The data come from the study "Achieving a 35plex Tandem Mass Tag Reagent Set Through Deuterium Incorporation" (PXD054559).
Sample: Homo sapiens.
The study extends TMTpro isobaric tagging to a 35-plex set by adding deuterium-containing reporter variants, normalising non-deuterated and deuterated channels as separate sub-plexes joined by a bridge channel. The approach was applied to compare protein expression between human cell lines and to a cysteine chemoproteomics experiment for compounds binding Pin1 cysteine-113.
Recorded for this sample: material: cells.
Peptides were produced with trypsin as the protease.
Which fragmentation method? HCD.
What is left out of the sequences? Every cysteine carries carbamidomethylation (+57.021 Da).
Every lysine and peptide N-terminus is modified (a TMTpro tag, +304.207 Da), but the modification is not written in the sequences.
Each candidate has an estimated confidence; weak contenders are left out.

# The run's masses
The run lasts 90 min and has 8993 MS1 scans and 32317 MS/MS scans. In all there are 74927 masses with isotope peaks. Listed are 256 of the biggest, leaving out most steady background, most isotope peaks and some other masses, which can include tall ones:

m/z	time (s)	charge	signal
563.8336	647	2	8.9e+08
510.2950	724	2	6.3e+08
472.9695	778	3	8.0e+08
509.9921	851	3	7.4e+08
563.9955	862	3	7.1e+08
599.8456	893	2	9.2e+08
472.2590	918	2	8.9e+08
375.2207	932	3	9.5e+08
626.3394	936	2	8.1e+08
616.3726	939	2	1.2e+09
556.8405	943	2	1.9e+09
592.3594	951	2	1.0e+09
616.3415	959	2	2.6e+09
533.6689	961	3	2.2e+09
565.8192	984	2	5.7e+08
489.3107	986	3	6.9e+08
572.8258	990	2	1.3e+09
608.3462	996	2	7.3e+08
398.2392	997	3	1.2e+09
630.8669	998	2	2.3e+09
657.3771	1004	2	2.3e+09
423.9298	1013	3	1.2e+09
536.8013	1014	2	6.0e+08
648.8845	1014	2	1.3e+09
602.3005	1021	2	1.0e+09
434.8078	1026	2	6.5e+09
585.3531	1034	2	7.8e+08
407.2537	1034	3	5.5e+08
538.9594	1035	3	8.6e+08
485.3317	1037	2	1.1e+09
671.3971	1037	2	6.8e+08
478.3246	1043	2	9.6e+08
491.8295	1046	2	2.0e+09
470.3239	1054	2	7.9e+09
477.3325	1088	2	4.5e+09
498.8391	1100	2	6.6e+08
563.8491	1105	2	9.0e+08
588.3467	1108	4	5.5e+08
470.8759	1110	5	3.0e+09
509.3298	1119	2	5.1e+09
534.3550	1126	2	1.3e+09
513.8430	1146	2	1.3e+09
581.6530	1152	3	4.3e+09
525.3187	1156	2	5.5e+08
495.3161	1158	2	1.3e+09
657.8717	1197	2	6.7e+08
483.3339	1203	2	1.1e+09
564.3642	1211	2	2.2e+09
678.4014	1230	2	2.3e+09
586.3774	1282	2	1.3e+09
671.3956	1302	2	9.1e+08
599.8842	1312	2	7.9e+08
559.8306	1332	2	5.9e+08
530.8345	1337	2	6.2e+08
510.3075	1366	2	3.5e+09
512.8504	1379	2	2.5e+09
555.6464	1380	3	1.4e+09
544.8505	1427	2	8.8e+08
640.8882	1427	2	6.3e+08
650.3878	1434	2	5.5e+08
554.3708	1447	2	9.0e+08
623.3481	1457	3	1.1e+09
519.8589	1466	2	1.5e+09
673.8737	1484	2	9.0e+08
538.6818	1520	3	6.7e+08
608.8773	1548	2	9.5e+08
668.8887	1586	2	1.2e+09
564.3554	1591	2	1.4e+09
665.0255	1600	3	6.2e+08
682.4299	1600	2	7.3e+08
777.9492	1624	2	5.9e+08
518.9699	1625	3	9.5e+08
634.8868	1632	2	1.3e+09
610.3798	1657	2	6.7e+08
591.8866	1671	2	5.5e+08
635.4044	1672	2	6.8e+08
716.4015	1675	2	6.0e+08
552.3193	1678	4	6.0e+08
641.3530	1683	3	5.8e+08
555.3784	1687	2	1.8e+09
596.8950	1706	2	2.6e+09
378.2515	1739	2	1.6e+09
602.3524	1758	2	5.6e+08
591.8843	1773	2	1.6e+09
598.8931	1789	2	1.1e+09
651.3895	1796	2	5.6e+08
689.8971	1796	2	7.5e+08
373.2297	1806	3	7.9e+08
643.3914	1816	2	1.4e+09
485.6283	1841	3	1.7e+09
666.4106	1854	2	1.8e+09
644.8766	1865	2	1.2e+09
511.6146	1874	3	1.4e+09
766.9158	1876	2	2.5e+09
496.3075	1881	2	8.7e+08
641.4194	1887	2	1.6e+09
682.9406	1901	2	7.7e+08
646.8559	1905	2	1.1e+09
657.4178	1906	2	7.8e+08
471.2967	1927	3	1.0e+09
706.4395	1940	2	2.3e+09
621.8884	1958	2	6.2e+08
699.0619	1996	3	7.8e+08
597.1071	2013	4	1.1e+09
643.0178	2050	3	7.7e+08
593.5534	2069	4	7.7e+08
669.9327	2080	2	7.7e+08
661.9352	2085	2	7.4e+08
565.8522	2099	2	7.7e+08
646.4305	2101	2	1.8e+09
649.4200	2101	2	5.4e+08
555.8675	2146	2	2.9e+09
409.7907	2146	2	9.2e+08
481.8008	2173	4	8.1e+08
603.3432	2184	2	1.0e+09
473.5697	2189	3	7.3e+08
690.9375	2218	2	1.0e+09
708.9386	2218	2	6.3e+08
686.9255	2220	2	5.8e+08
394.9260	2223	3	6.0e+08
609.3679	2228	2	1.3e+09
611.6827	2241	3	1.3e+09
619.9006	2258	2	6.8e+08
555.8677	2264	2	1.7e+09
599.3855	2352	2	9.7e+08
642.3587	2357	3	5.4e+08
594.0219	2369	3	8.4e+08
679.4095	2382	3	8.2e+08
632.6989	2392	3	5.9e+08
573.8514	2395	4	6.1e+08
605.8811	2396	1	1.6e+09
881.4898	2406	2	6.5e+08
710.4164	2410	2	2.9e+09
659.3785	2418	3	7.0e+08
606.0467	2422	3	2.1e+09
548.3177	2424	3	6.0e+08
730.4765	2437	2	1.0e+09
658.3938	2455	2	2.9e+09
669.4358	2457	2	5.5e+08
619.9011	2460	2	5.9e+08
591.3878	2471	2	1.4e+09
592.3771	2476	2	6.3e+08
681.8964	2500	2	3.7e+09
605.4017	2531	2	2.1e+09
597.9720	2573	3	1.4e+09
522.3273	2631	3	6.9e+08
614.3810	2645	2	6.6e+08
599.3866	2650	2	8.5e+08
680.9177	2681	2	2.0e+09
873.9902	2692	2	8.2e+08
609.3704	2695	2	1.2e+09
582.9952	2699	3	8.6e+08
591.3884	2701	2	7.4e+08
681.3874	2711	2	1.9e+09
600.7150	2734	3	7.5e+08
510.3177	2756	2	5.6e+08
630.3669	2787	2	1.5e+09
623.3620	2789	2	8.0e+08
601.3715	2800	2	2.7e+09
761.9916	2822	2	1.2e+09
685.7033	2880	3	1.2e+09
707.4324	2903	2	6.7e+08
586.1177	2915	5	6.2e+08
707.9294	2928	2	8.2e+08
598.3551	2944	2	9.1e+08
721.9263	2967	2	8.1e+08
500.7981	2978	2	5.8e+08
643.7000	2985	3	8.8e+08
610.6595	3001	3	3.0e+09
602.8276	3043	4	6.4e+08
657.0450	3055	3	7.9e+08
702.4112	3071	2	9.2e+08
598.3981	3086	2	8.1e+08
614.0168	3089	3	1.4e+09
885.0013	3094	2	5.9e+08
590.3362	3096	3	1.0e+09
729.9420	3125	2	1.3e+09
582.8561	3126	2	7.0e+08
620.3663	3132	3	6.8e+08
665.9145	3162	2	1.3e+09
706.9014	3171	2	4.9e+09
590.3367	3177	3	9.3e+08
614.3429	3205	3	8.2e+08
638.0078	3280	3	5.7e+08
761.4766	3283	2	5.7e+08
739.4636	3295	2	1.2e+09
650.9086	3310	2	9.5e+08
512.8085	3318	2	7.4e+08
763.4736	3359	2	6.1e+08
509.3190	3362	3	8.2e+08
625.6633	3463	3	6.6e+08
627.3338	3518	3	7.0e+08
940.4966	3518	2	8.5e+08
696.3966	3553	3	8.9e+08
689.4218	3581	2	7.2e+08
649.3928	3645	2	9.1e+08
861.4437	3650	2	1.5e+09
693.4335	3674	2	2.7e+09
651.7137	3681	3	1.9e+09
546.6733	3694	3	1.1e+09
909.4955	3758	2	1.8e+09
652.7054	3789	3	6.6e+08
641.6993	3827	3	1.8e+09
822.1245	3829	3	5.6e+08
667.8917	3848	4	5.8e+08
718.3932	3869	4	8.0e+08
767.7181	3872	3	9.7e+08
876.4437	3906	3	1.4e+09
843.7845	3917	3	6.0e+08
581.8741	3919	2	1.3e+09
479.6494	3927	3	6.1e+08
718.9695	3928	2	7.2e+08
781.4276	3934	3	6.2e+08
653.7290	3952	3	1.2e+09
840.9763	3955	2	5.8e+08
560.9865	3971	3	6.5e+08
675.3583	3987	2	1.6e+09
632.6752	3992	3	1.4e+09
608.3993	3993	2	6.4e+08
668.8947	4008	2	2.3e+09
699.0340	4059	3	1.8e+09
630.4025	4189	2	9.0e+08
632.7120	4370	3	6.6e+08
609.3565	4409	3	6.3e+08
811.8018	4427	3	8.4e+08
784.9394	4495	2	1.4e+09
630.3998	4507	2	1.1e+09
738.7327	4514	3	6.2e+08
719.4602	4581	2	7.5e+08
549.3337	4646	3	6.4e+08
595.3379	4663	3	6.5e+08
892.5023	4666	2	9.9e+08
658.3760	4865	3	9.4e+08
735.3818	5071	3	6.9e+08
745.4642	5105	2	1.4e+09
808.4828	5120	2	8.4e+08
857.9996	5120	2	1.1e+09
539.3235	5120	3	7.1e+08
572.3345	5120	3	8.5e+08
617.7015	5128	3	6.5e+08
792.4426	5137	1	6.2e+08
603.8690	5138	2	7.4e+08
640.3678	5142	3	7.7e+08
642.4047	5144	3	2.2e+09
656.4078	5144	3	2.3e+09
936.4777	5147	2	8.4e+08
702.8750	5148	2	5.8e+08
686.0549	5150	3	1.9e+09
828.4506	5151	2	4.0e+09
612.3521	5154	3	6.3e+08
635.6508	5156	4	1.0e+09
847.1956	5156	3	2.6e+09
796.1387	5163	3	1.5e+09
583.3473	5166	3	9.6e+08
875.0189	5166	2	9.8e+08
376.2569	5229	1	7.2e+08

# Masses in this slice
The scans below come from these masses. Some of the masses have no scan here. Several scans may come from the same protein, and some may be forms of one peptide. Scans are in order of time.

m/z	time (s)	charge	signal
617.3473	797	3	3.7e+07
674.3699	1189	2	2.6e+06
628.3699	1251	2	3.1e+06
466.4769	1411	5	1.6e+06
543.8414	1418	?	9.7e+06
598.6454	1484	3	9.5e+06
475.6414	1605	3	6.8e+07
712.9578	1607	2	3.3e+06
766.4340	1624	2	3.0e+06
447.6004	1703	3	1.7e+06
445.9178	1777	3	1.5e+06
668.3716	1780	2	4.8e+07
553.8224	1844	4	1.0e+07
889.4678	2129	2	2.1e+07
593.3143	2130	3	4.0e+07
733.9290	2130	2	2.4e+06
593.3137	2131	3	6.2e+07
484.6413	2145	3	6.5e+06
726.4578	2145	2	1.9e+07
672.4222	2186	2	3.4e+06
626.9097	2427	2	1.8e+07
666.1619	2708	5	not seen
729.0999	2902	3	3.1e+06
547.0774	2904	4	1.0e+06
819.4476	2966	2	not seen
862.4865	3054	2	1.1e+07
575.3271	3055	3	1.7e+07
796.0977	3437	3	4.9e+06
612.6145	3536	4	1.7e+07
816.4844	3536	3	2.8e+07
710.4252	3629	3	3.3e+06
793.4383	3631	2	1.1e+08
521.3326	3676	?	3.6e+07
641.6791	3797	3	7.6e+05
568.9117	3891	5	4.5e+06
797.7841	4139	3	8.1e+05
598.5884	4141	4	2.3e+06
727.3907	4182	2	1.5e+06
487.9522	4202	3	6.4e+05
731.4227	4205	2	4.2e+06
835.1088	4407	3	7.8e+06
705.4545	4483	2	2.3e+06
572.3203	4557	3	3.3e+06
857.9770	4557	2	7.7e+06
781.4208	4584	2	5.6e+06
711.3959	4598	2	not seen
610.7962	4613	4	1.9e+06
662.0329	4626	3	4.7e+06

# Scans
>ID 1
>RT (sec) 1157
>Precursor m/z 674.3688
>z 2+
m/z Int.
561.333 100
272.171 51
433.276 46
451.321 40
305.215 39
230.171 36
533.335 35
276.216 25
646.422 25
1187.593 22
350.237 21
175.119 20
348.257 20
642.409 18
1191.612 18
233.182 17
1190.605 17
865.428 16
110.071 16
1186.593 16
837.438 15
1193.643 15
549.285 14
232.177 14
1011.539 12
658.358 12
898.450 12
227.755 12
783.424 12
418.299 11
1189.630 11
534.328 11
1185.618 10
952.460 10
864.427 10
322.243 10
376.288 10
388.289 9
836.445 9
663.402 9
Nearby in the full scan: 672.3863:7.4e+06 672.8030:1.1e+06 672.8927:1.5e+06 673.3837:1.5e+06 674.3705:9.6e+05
Matches: none found

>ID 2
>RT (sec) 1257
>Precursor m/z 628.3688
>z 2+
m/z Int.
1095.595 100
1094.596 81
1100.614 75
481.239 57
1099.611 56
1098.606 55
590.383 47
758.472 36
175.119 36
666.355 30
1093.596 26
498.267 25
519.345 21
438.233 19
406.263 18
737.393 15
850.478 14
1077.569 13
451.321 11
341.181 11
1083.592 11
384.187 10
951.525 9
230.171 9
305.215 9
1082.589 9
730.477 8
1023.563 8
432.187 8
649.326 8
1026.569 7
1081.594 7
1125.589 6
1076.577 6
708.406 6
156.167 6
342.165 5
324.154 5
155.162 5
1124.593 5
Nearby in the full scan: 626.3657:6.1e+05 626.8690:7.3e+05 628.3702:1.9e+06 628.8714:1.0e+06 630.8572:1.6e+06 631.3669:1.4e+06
Matches:
#1 TLAPAPPER [secure]
Fragment ions:
175.119: y1
305.215: intact tag
324.154: int(PPE)
384.187: y3-NH3
406.263: b1
481.239: y4-NH3
498.267: y4
519.345: b2
590.383: b3
649.326: y6-NH3
666.355: y6
730.477: a5
737.393: y7
758.472: b5
850.478: y8

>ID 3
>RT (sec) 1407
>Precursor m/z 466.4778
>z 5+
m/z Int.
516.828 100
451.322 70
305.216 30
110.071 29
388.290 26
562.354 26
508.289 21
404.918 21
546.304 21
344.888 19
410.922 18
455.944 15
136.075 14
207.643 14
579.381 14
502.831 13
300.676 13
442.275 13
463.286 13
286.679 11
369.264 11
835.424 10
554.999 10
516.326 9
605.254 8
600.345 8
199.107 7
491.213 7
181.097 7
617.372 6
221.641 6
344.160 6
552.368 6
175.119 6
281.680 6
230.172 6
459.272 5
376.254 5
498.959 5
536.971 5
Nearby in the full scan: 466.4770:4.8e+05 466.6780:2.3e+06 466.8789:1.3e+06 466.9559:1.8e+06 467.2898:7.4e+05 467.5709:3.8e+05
Matches:
#1 ASHKPTYENLQK [secure]
Fragment ions:
110.071: immonium H
136.075: immonium Y
181.097: int(PT-H2O)
199.107: int(PT)
281.680: y2-NH3²⁺
300.676: b3²⁺
305.216: intact tag
344.888: b4³⁺
376.254: b1
410.922: b6³⁺
451.322: y1
459.272: y5-H2O²⁺
463.286: b2
491.213: int(PTYE)
508.289: b8³⁺
516.828: b4²⁺
546.304: b9³⁺
562.354: y2-NH3
579.381: y2
600.345: b3
605.254: int(PTYEN)

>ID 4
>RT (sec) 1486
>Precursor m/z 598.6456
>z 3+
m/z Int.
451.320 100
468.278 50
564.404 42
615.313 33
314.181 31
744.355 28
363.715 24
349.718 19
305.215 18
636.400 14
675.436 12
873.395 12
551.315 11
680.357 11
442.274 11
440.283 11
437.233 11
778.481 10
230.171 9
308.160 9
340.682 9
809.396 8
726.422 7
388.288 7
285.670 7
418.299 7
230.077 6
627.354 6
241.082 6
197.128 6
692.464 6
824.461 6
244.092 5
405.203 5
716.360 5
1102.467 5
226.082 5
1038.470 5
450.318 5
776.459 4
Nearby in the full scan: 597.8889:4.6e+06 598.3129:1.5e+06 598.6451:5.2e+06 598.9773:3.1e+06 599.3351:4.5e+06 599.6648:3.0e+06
Matches:
#1 YM(+15.99)EENDQLK [secure]
Fragment ions:
226.082: int(EN-H2O)
230.077: int(ND)
244.092: int(EN)
305.215: intact tag
440.283: a1
451.320: y1
468.278: b1
551.315: b2-CH4SO
564.404: y2
615.313: b2
675.436: y3-NH3
680.357: b3-CH4SO
692.464: y3
716.360: a3
744.355: b3
809.396: b4-CH4SO
873.395: b4
1038.470: b6-CH4SO
1102.467: b6

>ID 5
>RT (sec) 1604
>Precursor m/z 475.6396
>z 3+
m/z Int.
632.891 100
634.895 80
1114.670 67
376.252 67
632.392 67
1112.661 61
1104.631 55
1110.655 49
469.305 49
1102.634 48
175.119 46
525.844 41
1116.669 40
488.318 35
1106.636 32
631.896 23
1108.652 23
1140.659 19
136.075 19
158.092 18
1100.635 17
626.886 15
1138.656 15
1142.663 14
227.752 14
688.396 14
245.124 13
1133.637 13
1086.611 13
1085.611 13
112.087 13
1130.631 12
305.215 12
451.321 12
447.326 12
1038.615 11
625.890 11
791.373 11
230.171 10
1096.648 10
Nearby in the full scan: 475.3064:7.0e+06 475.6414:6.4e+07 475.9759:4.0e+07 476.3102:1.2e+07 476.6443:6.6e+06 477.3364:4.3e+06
Matches:
#1 KAELLSR [probable]
Fragment ions:
112.087: immonium R-NH3
158.092: y1-NH3
175.119: y1
245.124: y2-NH3
305.215: intact tag
469.305: b3²⁺
488.318: y4
525.844: b4²⁺
688.396: y6

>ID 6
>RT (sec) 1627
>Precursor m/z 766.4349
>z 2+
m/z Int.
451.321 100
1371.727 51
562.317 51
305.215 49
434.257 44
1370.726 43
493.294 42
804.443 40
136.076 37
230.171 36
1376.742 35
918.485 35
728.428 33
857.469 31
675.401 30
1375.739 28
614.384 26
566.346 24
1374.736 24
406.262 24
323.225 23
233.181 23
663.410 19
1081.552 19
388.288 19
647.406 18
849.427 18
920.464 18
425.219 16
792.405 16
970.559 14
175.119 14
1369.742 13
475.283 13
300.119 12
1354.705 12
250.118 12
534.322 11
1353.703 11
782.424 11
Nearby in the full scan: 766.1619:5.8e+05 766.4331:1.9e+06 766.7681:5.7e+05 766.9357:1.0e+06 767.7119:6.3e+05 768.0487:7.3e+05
Matches:
#1 EQIENYK [secure]
Fragment ions:
136.076: immonium Y
305.215: intact tag
406.262: a1
434.257: b1
451.321: y1
534.322: a2
562.317: b2
614.384: y2
647.406: a3
675.401: b3
728.428: y3
804.443: b4
857.469: y4
918.485: b5
970.559: y5
1081.552: b6

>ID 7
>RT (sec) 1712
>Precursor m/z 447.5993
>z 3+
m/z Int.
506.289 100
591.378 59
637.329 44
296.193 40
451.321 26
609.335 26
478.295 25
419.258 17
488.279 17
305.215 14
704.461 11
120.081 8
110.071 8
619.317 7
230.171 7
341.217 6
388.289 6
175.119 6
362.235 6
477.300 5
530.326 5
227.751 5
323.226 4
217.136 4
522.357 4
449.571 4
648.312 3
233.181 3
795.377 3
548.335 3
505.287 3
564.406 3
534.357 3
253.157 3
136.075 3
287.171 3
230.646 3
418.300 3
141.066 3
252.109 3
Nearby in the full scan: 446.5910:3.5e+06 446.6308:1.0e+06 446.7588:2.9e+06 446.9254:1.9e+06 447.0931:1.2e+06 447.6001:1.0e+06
Matches:
#1 GGSMLGT(-18.01)K [probable]
Fragment ions:
141.066: int(GT(-18.01))
296.193: y3²⁺
305.215: intact tag
362.235: b1
419.258: b2
451.321: y1
478.295: a3
488.279: b3-H2O
506.289: b3
534.357: y2
591.378: y3
609.335: a4
619.317: b4-H2O
637.329: b4
704.461: y4

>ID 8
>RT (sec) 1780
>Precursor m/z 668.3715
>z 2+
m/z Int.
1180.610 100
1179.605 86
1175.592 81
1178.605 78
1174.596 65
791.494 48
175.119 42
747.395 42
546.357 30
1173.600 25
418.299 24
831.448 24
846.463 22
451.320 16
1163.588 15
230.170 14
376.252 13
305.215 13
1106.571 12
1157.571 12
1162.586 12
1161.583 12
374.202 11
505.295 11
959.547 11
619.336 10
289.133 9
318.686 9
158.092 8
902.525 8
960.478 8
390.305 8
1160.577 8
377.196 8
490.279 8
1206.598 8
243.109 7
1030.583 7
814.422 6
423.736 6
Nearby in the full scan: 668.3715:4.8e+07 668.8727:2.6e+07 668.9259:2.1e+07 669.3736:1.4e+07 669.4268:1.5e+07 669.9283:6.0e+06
Matches:
#1 AENQVLAMR [secure]
Fragment ions:
158.092: y1-NH3
175.119: y1
289.133: y2-NH3
305.215: intact tag
376.252: b1
377.196: y3
490.279: y4
505.295: b2
619.336: b3
747.395: b4
814.422: y7-NH3
831.448: y7
846.463: b5
959.547: b6
1030.583: b7

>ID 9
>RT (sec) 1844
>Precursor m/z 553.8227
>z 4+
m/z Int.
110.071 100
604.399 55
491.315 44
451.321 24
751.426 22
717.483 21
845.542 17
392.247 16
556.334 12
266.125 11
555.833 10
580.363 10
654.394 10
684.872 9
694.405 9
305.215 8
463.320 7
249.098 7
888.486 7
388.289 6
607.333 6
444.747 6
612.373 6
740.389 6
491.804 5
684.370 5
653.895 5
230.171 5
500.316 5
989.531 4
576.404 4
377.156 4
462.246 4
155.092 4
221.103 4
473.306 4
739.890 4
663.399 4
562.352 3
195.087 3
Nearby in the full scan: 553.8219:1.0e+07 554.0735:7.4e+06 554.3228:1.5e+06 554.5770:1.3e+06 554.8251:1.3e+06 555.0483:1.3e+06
Matches:
#1 SVLLQHQLTHGNEK [secure]
Fragment ions:
110.071: immonium H
195.087: int(HG)
266.125: int(QH)
305.215: intact tag
392.247: b1
444.747: y5²⁺
451.321: y1
463.320: a2
473.306: b2-H2O
491.315: b2
491.804: b6²⁺
555.833: b7²⁺
556.334: b7²⁺ iso1
562.352: y2-H2O
576.404: a3
580.363: y2
604.399: b3
607.333: y8-NH3²⁺
612.373: b8²⁺
653.895: b9-H2O²⁺
684.370: y9²⁺
694.405: y3
717.483: b4
739.890: y10-NH3²⁺
740.389: y10-NH3²⁺ iso1
751.426: y4
845.542: b5
888.486: y5
989.531: y6

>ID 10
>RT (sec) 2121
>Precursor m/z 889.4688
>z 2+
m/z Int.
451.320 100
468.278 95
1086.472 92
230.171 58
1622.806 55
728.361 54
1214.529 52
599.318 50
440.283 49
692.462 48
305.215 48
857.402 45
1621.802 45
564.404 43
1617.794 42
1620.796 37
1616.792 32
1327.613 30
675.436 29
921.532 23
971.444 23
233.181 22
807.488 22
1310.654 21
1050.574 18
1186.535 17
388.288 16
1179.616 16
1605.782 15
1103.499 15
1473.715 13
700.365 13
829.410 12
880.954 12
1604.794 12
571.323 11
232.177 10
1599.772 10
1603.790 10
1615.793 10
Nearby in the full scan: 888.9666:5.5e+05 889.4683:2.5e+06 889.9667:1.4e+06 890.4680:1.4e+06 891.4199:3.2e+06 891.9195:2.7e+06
Compared with scan 4, this peptide measures about 15.99 Da lighter. Recurring here: that scan's b1, y1, y2 and y3. Shifted by that mass: that scan's b2 to 599.318, b3 to 728.361, b4 to 857.402, b6 to 1086.472.
Matches:
#1 YMEENDQLK [secure]
Fragment ions:
305.215: intact tag
440.283: a1
451.320: y1
468.278: b1
564.404: y2
571.323: a2
599.318: b2
675.436: y3-NH3
692.462: y3
700.365: a3
728.361: b3
807.488: y4
829.410: a4
857.402: b4
880.954: p-NH3²⁺
921.532: y5
971.444: b5
1050.574: y6
1086.472: b6
1179.616: y7
1186.535: a7
1214.529: b7
1310.654: y8
1327.613: b8

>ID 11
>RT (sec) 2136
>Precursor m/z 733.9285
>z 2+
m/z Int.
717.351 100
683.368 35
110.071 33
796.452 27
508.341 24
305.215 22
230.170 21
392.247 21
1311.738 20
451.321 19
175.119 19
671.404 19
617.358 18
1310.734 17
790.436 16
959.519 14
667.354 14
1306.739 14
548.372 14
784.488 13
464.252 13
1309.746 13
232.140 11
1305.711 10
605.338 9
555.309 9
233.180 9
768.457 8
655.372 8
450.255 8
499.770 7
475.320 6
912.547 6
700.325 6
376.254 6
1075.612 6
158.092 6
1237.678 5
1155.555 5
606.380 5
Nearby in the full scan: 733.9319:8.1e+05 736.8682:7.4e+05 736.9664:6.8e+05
Matches:
#1 SYQLYGK [secure]
Fragment ions:
305.215: intact tag
392.247: b1
451.321: y1
508.341: y2
555.309: b2
655.372: a3
671.404: y3
683.368: b3
768.457: a4
784.488: y4
796.452: b4
912.547: y5
959.519: b5
1075.612: y6

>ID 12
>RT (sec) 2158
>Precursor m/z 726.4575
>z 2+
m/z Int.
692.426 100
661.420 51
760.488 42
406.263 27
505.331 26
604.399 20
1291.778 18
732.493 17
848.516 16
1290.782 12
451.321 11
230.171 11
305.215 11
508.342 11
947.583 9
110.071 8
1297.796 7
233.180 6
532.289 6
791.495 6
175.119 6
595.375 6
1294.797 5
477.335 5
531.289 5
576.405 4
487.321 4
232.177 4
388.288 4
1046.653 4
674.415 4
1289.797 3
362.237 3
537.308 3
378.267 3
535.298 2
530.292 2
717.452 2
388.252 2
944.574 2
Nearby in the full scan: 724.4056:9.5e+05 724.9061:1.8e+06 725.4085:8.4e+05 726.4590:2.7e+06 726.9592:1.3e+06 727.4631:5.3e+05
Matches:
#1 TVVGVPSGK [secure]
Fragment ions:
305.215: intact tag
378.267: a1
406.263: b1
451.321: y1
477.335: a2
487.321: b2-H2O
505.331: b2
508.342: y2
576.405: a3
595.375: y3
604.399: b3
661.420: b4
674.415: y4-H2O
692.426: y4
717.452: p-H2O²⁺
732.493: a5
760.488: b5
791.495: y5
848.516: y6
944.574: b7
947.583: y7
1046.653: y8

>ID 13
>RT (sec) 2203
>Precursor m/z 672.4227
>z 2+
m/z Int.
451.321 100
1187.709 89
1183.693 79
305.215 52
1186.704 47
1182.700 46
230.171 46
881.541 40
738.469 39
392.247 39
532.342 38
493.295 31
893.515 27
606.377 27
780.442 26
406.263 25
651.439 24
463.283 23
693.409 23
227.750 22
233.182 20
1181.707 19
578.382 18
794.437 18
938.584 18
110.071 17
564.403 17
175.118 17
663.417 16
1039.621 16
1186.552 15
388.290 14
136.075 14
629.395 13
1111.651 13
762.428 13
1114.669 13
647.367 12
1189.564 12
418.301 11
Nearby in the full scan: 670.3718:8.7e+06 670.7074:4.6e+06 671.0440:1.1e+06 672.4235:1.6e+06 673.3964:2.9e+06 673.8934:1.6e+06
Matches:
#1 TLSSSLK [probable]
#2 TSLSSLK [outside chance]
Two adjacent residues could be the other way round.
Fragment ions, assuming the first:
305.215: intact tag
406.263: b1
451.321: y1
564.403: y2
578.382: a3
606.377: b3
651.439: y3
663.417: p-H2O²⁺
693.409: b4
738.469: y4
762.428: b5-H2O
780.442: b5
938.584: y6

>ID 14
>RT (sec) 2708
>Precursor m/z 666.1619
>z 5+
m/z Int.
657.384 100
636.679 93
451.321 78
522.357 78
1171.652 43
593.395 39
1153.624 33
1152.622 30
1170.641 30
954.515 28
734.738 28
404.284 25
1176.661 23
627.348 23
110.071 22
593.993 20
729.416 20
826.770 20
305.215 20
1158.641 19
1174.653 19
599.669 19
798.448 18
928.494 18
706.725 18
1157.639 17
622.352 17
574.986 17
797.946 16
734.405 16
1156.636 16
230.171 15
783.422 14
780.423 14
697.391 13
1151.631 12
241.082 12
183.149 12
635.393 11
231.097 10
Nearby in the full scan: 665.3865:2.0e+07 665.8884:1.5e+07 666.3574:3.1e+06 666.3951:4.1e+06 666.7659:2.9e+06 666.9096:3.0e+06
Matches:
#1 VTRPQELDLTHQGQPITEEEQAAK [secure]
Fragment ions:
110.071: immonium H
231.097: int(TE)
305.215: intact tag
404.284: b1
451.321: y1
522.357: y2
574.986: b12³⁺
593.395: y3
593.993: b13³⁺
622.352: b8²⁺
636.679: b14³⁺
706.725: b16³⁺
729.416: b10²⁺
783.422: b18³⁺
797.946: b11²⁺
798.448: b11²⁺ iso1
954.515: b14²⁺

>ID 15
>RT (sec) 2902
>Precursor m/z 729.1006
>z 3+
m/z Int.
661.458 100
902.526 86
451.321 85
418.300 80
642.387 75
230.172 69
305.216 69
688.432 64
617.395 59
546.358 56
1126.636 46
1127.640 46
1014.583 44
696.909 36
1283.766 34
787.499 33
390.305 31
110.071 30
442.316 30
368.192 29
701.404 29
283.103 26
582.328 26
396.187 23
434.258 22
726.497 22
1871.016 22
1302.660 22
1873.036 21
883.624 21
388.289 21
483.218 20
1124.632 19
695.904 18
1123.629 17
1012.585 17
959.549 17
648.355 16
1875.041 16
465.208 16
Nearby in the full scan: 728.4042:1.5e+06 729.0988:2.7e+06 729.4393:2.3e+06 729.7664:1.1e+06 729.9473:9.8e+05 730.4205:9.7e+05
Matches:
#1 LQAAVDGPMDKK [secure]
Fragment ions:
305.216: intact tag
390.305: a1
418.300: b1
442.316: y2²⁺
451.321: y1
546.358: b2
617.395: b3
642.387: y6²⁺
688.432: b4
787.499: b5
883.624: y2
902.526: b6
959.549: b7
1283.766: y6
1302.660: b10

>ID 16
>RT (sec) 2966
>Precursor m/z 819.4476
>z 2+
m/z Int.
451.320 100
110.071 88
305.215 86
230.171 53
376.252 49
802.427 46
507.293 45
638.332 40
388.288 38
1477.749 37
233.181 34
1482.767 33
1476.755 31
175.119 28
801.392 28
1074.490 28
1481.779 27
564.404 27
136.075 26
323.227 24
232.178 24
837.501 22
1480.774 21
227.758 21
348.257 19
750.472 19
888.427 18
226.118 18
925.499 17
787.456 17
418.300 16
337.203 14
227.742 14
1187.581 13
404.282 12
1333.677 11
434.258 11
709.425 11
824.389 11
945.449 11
Matches:
#1 AMMYSGELK [secure]
Fragment ions:
136.075: immonium Y
305.215: intact tag
348.257: a1
376.252: b1
451.320: y1
507.293: b2
564.404: y2
638.332: b3
750.472: y4
801.392: b4
837.501: y5
888.427: b5
945.449: b6
1074.490: b7
1187.581: b8

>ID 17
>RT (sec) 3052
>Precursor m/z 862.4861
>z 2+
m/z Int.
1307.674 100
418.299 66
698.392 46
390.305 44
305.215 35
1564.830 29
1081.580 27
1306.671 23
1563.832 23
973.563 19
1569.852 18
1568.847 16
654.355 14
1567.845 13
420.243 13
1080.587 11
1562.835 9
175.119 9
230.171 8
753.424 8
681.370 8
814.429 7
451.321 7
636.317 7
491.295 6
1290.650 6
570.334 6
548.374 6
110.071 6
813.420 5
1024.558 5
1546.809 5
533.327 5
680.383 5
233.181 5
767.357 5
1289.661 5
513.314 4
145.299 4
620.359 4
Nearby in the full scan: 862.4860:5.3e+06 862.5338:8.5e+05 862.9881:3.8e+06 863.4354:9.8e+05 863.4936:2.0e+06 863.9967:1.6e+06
Matches:
#1 IPEGPIDQGPAIGR [secure]
Fragment ions:
175.119: y1
305.215: intact tag
390.305: a1
418.299: b1
513.314: y5
570.334: y6
681.370: y7-NH3
698.392: y7
813.420: y8
1080.587: y11
1289.661: y13-NH3
1306.671: y13

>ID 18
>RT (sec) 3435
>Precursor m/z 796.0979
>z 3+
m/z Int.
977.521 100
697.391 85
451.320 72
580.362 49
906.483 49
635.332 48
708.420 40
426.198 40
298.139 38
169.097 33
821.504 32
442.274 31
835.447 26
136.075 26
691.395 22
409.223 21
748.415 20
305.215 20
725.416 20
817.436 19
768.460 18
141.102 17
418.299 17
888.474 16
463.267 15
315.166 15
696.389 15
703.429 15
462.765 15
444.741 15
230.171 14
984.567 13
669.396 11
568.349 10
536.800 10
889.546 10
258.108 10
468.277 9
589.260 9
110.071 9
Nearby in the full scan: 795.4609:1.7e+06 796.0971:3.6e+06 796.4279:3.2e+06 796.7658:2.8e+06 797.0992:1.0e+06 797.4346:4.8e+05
Matches:
#1 SQDLSAAPAEQYLQEK [secure]
Fragment ions:
136.075: immonium Y
141.102: int(AP-CO)
169.097: int(AP)
258.108: int(EQ)
298.139: int(PAE)
305.215: intact tag
426.198: int(PAEQ)
451.320: y1
580.362: y2
589.260: int(PAEQY)
635.332: b3
691.395: y3-NH3
708.420: y3
748.415: b4
817.436: b5-H2O
821.504: y4
835.447: b5
888.474: b6-H2O
906.483: b6
977.521: b7
984.567: y5

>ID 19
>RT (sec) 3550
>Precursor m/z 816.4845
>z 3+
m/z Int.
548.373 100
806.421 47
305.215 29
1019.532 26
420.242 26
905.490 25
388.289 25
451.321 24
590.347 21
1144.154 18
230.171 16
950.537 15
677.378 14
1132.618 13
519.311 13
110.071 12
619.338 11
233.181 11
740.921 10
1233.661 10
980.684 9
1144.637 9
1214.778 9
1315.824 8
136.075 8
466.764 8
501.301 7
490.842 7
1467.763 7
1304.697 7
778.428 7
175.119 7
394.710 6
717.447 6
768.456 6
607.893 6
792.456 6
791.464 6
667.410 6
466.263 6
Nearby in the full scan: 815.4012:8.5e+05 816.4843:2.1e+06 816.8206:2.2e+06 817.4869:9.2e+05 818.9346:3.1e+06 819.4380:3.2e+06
Matches:
#1 DVASEVNLTAYKPK [secure]
Fragment ions:
136.075: immonium Y
305.215: intact tag
420.242: b1
451.321: y1
490.842: y3²⁺
501.301: b2-H2O
519.311: b2
548.373: y2
590.347: b3
607.893: y5²⁺
667.410: int(AYK)
677.378: b4
768.456: int(TAYK)
778.428: a5
806.421: b5
905.490: b6
950.537: b12²⁺
980.684: y3
1019.532: b7
1132.618: b8
1214.778: y5
1233.661: b9
1304.697: b10
1315.824: y6
1467.763: b11

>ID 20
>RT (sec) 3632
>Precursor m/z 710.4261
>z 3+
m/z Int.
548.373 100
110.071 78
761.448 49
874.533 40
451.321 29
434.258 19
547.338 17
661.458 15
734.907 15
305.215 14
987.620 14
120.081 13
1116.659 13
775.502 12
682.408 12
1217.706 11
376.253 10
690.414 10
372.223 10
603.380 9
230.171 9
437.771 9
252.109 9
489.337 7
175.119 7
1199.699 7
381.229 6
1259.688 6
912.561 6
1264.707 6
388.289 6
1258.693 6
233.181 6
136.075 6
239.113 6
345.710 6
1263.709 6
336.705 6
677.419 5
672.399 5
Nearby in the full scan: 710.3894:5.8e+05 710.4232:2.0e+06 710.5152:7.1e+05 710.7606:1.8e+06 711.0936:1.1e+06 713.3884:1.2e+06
Matches:
#1 ALNSAILETHNLPK [secure]
Fragment ions:
110.071: immonium H
239.113: int(TH)
252.109: int(HN)
305.215: intact tag
376.253: b1
451.321: y1
489.337: b2
548.373: y2
603.380: b3
661.458: y3
672.399: b4-H2O
690.414: b4
734.907: b11²⁺
761.448: b5
775.502: y4
874.533: b6
912.561: y5
987.620: b7
1116.659: b8
1199.699: b9-H2O
1217.706: b9

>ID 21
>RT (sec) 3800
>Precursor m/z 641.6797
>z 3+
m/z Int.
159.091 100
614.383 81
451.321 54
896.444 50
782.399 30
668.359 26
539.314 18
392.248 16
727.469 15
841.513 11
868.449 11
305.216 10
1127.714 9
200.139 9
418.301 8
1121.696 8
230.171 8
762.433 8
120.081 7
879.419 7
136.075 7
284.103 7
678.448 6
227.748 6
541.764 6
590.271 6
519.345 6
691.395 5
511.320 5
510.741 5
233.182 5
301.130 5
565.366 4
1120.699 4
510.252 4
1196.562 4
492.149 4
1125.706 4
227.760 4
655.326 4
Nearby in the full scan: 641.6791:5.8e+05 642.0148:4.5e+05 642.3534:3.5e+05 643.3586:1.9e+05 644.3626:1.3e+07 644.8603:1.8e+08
Matches:
#1 SFENNWNIYK [secure]
Fragment ions:
120.081: immonium F
136.075: immonium Y
159.091: immonium W
301.130: int(NW)
305.216: intact tag
392.248: b1
451.321: y1
511.320: a2
539.314: b2
614.383: y2
668.359: b3
727.469: y3
782.399: b4
841.513: y4
868.449: a5
879.419: b5-NH3
896.444: b5
1196.562: b7

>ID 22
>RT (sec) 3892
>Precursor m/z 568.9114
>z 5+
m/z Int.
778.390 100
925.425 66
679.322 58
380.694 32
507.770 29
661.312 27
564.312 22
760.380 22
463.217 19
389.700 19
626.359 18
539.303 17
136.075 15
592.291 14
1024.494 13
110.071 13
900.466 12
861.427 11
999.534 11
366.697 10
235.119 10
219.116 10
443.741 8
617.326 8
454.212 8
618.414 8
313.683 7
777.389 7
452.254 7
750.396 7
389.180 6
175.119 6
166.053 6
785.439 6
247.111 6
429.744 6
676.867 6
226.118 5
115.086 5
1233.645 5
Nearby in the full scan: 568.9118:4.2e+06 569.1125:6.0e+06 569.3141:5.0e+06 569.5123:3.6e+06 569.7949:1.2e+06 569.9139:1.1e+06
Matches:
#1 SPHPYQLPQALAPHVDFVGGLHR [secure]
Fragment ions:
110.071: immonium H
136.075: immonium Y
175.119: y1
313.683: b3²⁺
389.180: int(PYQ)
443.741: b5²⁺
507.770: b6²⁺
539.303: y5
564.312: b7²⁺
617.326: y11²⁺
626.359: b3
676.867: b9²⁺
785.439: y7
900.466: y8
999.534: y9
1233.645: y11

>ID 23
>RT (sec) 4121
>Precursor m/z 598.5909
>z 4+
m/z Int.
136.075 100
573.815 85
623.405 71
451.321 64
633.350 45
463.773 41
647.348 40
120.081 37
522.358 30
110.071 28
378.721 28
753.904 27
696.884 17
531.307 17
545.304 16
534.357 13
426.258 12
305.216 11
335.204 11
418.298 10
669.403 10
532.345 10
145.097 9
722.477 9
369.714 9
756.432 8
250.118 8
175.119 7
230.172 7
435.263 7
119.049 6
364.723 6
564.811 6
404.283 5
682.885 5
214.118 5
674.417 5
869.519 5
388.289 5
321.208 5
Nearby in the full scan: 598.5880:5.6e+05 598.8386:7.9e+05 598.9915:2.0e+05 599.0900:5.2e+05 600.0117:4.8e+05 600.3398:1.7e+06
Matches:
#1 VAGHSLGYGFVNYVTAK [secure]
Fragment ions:
110.071: immonium H
120.081: immonium F
136.075: immonium Y
214.118: int(VN)
305.216: intact tag
335.204: b4²⁺
369.714: b5-H2O²⁺
378.721: b5²⁺
404.283: b1
426.258: b6-H2O²⁺
435.263: b6²⁺
451.321: y1
463.773: b7²⁺
522.358: y2
532.345: b3
545.304: b8²⁺
564.811: b9-H2O²⁺
573.815: b9²⁺
623.405: y3
647.348: b10²⁺
669.403: b4
696.884: b11²⁺
722.477: y4
753.904: b12²⁺
756.432: b5
869.519: b6

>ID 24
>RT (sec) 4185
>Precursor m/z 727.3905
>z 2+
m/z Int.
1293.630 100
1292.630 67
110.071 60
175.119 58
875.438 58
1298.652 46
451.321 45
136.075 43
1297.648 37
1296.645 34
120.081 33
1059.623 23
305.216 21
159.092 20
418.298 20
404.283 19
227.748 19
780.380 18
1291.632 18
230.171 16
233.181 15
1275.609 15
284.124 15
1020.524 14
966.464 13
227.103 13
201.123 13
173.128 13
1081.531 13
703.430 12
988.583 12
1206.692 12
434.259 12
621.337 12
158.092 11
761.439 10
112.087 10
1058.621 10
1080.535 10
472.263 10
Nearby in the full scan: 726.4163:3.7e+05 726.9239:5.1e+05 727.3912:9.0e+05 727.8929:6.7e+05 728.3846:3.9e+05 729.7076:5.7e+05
Matches:
#1 EQW(+31.99)WLSLR [probable]
Fragment ions:
112.087: immonium R-NH3
158.092: y1-NH3
159.092: immonium W
175.119: y1
305.216: intact tag
434.259: b1
780.380: b3
875.438: y6-NH3
966.464: b4
1020.524: y7

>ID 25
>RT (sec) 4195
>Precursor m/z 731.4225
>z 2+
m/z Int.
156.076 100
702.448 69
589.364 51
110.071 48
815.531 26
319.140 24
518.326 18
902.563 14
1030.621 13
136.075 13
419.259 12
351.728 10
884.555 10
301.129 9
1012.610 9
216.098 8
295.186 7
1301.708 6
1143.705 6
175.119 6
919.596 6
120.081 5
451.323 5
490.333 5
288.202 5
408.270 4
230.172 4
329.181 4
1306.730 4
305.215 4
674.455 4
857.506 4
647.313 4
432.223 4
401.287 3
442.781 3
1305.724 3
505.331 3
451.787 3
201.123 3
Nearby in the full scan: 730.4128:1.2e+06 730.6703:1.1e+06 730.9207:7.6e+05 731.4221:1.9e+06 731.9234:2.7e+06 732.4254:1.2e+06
Matches:
#1 NVALLSQLYH [secure]
Fragment ions:
110.071: immonium H
136.075: immonium Y
156.076: y1
201.123: int(LS)
216.098: int(SQ)
301.129: y2-H2O
305.215: intact tag
319.140: y2
329.181: int(LSQ)
419.259: b1
432.223: y3
490.333: a2
518.326: b2
589.364: b3
647.313: y5
674.455: a4
702.448: b4
815.531: b5
884.555: b6-H2O
902.563: b6
1012.610: b7-H2O
1030.621: b7
1143.705: b8

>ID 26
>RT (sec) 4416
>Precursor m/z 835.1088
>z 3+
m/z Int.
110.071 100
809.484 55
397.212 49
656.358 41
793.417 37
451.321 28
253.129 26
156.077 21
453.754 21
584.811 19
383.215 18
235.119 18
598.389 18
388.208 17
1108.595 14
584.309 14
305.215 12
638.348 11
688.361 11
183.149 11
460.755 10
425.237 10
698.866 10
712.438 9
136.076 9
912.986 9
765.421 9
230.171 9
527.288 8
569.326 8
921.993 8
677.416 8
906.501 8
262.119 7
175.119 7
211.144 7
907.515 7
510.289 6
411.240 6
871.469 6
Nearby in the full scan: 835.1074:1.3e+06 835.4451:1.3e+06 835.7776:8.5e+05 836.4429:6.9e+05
Matches:
#1 YTSHLFNLDPSDPNFK [secure]
Fragment ions:
110.071: immonium H
136.076: immonium Y
262.119: int(FN)
305.215: intact tag
388.208: b4-H2O²⁺
397.212: b4²⁺
451.321: y1
453.754: b5²⁺
527.288: b6²⁺
569.326: b2
584.309: b7²⁺
584.811: b7²⁺ iso1
598.389: y2
638.348: b3-H2O
656.358: b3
712.438: y3
765.421: a4
793.417: b4
809.484: y4
906.501: b5
1108.595: y7

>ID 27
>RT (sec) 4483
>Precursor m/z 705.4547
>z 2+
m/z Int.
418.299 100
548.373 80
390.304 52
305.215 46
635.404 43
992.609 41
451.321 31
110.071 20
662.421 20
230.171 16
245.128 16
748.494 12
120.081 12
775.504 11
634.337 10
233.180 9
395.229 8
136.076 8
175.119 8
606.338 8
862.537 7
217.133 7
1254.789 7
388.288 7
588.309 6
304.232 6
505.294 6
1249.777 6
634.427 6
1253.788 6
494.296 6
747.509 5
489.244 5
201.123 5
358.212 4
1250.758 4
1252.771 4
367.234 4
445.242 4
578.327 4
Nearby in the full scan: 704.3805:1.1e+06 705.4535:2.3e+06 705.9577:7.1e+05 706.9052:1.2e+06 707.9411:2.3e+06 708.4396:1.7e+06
Matches:
#1 IPFISPK [probable]
#2 LPFISPK [outside chance]
Mass alone cannot separate the I and L versions.
Fragment ions, assuming the first:
120.081: immonium F
201.123: int(IS)
217.133: int(PF-CO)
245.128: int(PF)
305.215: intact tag
358.212: int(PFI)
390.304: a1
418.299: b1
445.242: int(PFIS)
451.321: y1
548.373: y2
634.427: a3
635.404: y3
662.421: b3
747.509: a4
748.494: y4
775.504: b4
862.537: b5
992.609: y6

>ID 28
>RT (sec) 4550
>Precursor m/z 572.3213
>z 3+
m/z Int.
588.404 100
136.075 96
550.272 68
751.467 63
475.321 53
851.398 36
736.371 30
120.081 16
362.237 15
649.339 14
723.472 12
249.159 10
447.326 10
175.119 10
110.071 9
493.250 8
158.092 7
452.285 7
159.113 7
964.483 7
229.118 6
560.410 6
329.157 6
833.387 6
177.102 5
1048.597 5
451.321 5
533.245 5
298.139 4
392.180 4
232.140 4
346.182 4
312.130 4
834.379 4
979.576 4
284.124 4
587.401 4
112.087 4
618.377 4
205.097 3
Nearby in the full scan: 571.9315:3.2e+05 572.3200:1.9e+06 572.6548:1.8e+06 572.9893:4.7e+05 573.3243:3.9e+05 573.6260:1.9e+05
Matches:
#1 GILYIDSVGFNGR [secure]
Fragment ions:
112.087: immonium R-NH3
120.081: immonium F
136.075: immonium Y
158.092: y1-NH3
175.119: y1
177.102: int(GF-CO)
205.097: int(GF)
229.118: int(ID)
232.140: y2
329.157: y3-NH3
346.182: y3
362.237: b1
392.180: int(YID)
447.326: a2
475.321: b2
493.250: y4
533.245: y5-NH3
550.272: y5
560.410: a3
588.404: b3
649.339: y6
723.472: a4
736.371: y7
751.467: b4
833.387: y8-H2O
834.379: y8-NH3
851.398: y8
964.483: y9
979.576: b6
1048.597: b7-H2O

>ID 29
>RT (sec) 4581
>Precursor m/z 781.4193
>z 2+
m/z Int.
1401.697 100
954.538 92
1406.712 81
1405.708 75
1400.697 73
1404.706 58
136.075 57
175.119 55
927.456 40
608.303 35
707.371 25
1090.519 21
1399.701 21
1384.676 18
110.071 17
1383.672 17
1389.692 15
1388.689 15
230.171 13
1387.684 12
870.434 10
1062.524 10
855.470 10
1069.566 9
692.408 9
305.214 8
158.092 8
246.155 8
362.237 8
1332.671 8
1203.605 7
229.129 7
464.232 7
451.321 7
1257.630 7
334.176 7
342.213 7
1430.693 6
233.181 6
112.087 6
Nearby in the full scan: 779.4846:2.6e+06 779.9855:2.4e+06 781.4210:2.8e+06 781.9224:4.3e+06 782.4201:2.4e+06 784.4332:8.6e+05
Matches:
#1 GMDVYGYLLAR [secure]
Fragment ions:
112.087: immonium R-NH3
136.075: immonium Y
158.092: y1-NH3
175.119: y1
229.129: y2-NH3
246.155: y2
305.214: intact tag
334.176: int(GYL)
342.213: y3-NH3
362.237: b1
608.303: b3
692.408: y6
707.371: b4
855.470: y7
870.434: b5
927.456: b6
954.538: y8
1062.524: a7
1069.566: y9
1090.519: b7
1203.605: b8

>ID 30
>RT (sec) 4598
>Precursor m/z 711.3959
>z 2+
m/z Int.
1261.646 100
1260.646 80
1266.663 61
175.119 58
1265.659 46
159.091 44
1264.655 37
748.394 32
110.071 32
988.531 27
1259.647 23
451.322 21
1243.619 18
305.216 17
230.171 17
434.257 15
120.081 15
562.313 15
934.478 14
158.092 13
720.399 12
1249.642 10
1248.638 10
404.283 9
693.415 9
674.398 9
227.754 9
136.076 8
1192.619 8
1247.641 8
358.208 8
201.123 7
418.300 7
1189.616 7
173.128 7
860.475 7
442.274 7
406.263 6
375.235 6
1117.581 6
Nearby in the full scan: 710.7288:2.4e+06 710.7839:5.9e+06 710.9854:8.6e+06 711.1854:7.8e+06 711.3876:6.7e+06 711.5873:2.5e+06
Relative to scan 24, the neutral mass is about 31.99 Da lighter. The peaks in common include scan 24's b1 and y1. Shifted by that mass: scan 24's b3 to 748.394, b4 to 934.478, y7 to 988.531.
Matches:
#1 EQWWLSLR [secure]
Fragment ions:
158.092: y1-NH3
159.091: immonium W
175.119: y1
305.216: intact tag
358.208: y3-NH3
375.235: y3
406.263: a1
434.257: b1
562.313: b2
674.398: y5
720.399: a3
748.394: b3
860.475: y6
934.478: b4
988.531: y7

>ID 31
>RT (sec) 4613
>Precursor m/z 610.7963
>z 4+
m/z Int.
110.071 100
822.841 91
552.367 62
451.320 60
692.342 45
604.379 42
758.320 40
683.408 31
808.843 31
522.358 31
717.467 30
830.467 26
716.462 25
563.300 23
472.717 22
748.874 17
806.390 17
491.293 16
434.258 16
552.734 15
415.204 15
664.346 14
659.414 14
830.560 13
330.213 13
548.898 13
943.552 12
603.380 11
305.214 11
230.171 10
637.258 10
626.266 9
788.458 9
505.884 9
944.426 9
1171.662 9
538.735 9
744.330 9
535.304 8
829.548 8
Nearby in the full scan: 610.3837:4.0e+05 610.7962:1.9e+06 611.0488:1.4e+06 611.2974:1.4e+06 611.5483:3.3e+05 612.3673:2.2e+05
Matches:
#1 EEEHDCFLEEIMTK, carrying a sodium ion in place of a proton (+21.982 Da) at an undetermined site [probable]
Fragment ions:
110.071: immonium H
305.214: intact tag
415.204: b4²⁺
434.258: b1
451.320: y1
472.717: b5²⁺
535.304: a2
552.367: y2
552.734: b6²⁺
563.300: b2
626.266: b7²⁺
664.346: a3
683.408: y3
692.342: b3
748.874: y9²⁺
806.390: y10²⁺
822.841: b10²⁺
944.426: b5

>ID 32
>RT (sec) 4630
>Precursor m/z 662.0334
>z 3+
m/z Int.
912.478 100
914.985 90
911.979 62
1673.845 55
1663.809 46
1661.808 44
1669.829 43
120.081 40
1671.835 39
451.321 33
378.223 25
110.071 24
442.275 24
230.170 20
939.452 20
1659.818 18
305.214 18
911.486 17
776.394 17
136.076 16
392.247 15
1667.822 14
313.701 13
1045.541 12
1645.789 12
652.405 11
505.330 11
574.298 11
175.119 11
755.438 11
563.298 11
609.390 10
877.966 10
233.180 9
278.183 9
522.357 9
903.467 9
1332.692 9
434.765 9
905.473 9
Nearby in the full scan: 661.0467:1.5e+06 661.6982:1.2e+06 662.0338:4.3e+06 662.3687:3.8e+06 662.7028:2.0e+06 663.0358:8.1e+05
Matches:
#1 SLFSSIGEVESAK + a sodium ion in place of a proton (+21.982 Da) (site open) [favoured]
Fragment ions:
120.081: immonium F
305.214: intact tag
392.247: b1
451.321: y1
505.330: b2
522.357: y2
609.390: y3
652.405: b3
1045.541: y7
1332.692: y10

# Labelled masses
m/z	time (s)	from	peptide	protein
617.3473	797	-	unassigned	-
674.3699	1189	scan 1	unassigned	-
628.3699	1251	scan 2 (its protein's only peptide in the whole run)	TLAPAPPER	TCOF1 (rests on one peptide)
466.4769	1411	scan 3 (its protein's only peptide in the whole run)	ASHKPTYENLQK	OARD1 (rests on one peptide)
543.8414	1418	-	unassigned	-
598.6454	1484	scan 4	YM(+15.99)EENDQLK	BCAP31
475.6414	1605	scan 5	KAELLSR	ANAPC7
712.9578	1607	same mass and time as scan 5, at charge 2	KAELLSR	ANAPC7
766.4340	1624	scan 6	EQIENYK	FUT8
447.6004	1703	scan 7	GGSMLGT(-18.01)K	PFKL
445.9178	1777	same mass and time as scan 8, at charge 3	AENQVLAMR	BCAP31
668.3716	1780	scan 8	AENQVLAMR	BCAP31
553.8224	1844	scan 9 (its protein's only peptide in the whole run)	SVLLQHQLTHGNEK	ZNF629 (rests on one peptide)
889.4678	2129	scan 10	YMEENDQLK	BCAP31
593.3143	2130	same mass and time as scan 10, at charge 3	YMEENDQLK	BCAP31
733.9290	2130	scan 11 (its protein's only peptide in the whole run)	SYQLYGK	CEP350 (rests on one peptide)
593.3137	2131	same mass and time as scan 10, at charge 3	YMEENDQLK	BCAP31
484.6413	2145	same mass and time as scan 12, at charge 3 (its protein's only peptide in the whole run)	TVVGVPSGK	ZC2HC1A (rests on one peptide)
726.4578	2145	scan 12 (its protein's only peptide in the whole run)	TVVGVPSGK	ZC2HC1A (rests on one peptide)
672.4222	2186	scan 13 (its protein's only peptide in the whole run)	TLSSSLK	TTC12 (rests on one peptide)
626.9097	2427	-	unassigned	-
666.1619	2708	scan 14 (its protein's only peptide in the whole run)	VTRPQELDLTHQGQPITEEEQAAK	RAPH1 (rests on one peptide)
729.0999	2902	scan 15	LQAAVDGPMDKK	BCAP31
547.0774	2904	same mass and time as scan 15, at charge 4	LQAAVDGPMDKK	BCAP31
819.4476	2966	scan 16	AMMYSGELK	IMPDH2
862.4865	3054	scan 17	IPEGPIDQGPAIGR	FUT8
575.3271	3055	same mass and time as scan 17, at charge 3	IPEGPIDQGPAIGR	FUT8
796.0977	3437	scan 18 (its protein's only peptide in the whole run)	SQDLSAAPAEQYLQEK	FBXO11 (rests on one peptide)
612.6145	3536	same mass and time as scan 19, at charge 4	DVASEVNLTAYKPK	ESF1
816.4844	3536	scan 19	DVASEVNLTAYKPK	ESF1
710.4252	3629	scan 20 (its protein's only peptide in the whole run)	ALNSAILETHNLPK	RANBP9 (rests on one peptide)
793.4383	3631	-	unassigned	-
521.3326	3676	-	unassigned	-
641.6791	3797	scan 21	SFENNWNIYK	PFKL
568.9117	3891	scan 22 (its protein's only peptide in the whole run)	SPHPYQLPQALAPHVDFVGGLHR	TPP1 (rests on one peptide)
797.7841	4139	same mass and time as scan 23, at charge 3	VAGHSLGYGFVNYVTAK	ELAVL1
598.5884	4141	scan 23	VAGHSLGYGFVNYVTAK	ELAVL1
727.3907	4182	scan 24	EQW(+31.99)WLSLR	PFKL
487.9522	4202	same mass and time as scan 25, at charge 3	NVALLSQLYH	ELAVL1
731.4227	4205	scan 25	NVALLSQLYH	ELAVL1
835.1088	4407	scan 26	YTSHLFNLDPSDPNFK	ESF1
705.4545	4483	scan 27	IPFISPK	BCAP31 (or a close relative)
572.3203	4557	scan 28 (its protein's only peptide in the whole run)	GILYIDSVGFNGR	PANK2 (rests on one peptide)
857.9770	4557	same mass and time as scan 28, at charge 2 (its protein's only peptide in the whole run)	GILYIDSVGFNGR	PANK2 (rests on one peptide)
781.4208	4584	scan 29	GMDVYGYLLAR	ANAPC7
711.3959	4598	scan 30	EQWWLSLR	PFKL
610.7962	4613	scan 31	EEEHDCFLEEIMTK with a sodium ion in place of a proton (+21.982 Da); the site is not settled	IMPDH2
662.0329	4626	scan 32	SLFSSIGEVESAK and a sodium ion in place of a proton (+21.982 Da), position not fixed by the fragments (uncertain)	ELAVL1, if the peptide is right

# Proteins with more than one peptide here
- Scans 4, 8, 10, 15 and 27: 4 peptides of B-cell receptor-associated protein 31 (BCAP31, P51572). These scans cover residues 24-30, 150-158, 205-213 and 233-244 of its 246 residues. 1 of the peptides could also come from a close relative.
- Scans 5 and 29: 2 peptides of Anaphase-promoting complex subunit 7 (ANAPC7, Q9UJX3). These scans cover residues 273-283 and 448-454 of its 565 residues.
- Scans 6 and 17: 2 peptides of Alpha-(1,6)-fucosyltransferase (FUT8, Q9BYC5). These scans cover residues 69-82 and 95-101 of its 575 residues.
- Scans 7, 21, 24 and 30: 3 peptides of ATP-dependent 6-phosphofructokinase, liver type (PFKL, P17858). These scans cover residues 377-386, 462-469 and 738-745 of its 780 residues.
- Scans 16 and 31: 2 peptides of Inosine-5'-monophosphate dehydrogenase 2 (IMPDH2, P12268). These scans cover residues 168-181 and 481-489 of its 514 residues.
- Scans 19 and 26: 2 peptides of ESF1 homolog (ESF1, Q9H501). These scans cover residues 482-495 and 766-781 of its 851 residues.
- Scans 23 and 25: 2 peptides of ELAV-like protein 1 (ELAVL1, Q15717). These scans cover residues 56-72 and 192-201 of its 326 residues. Scan 32 may belong here too.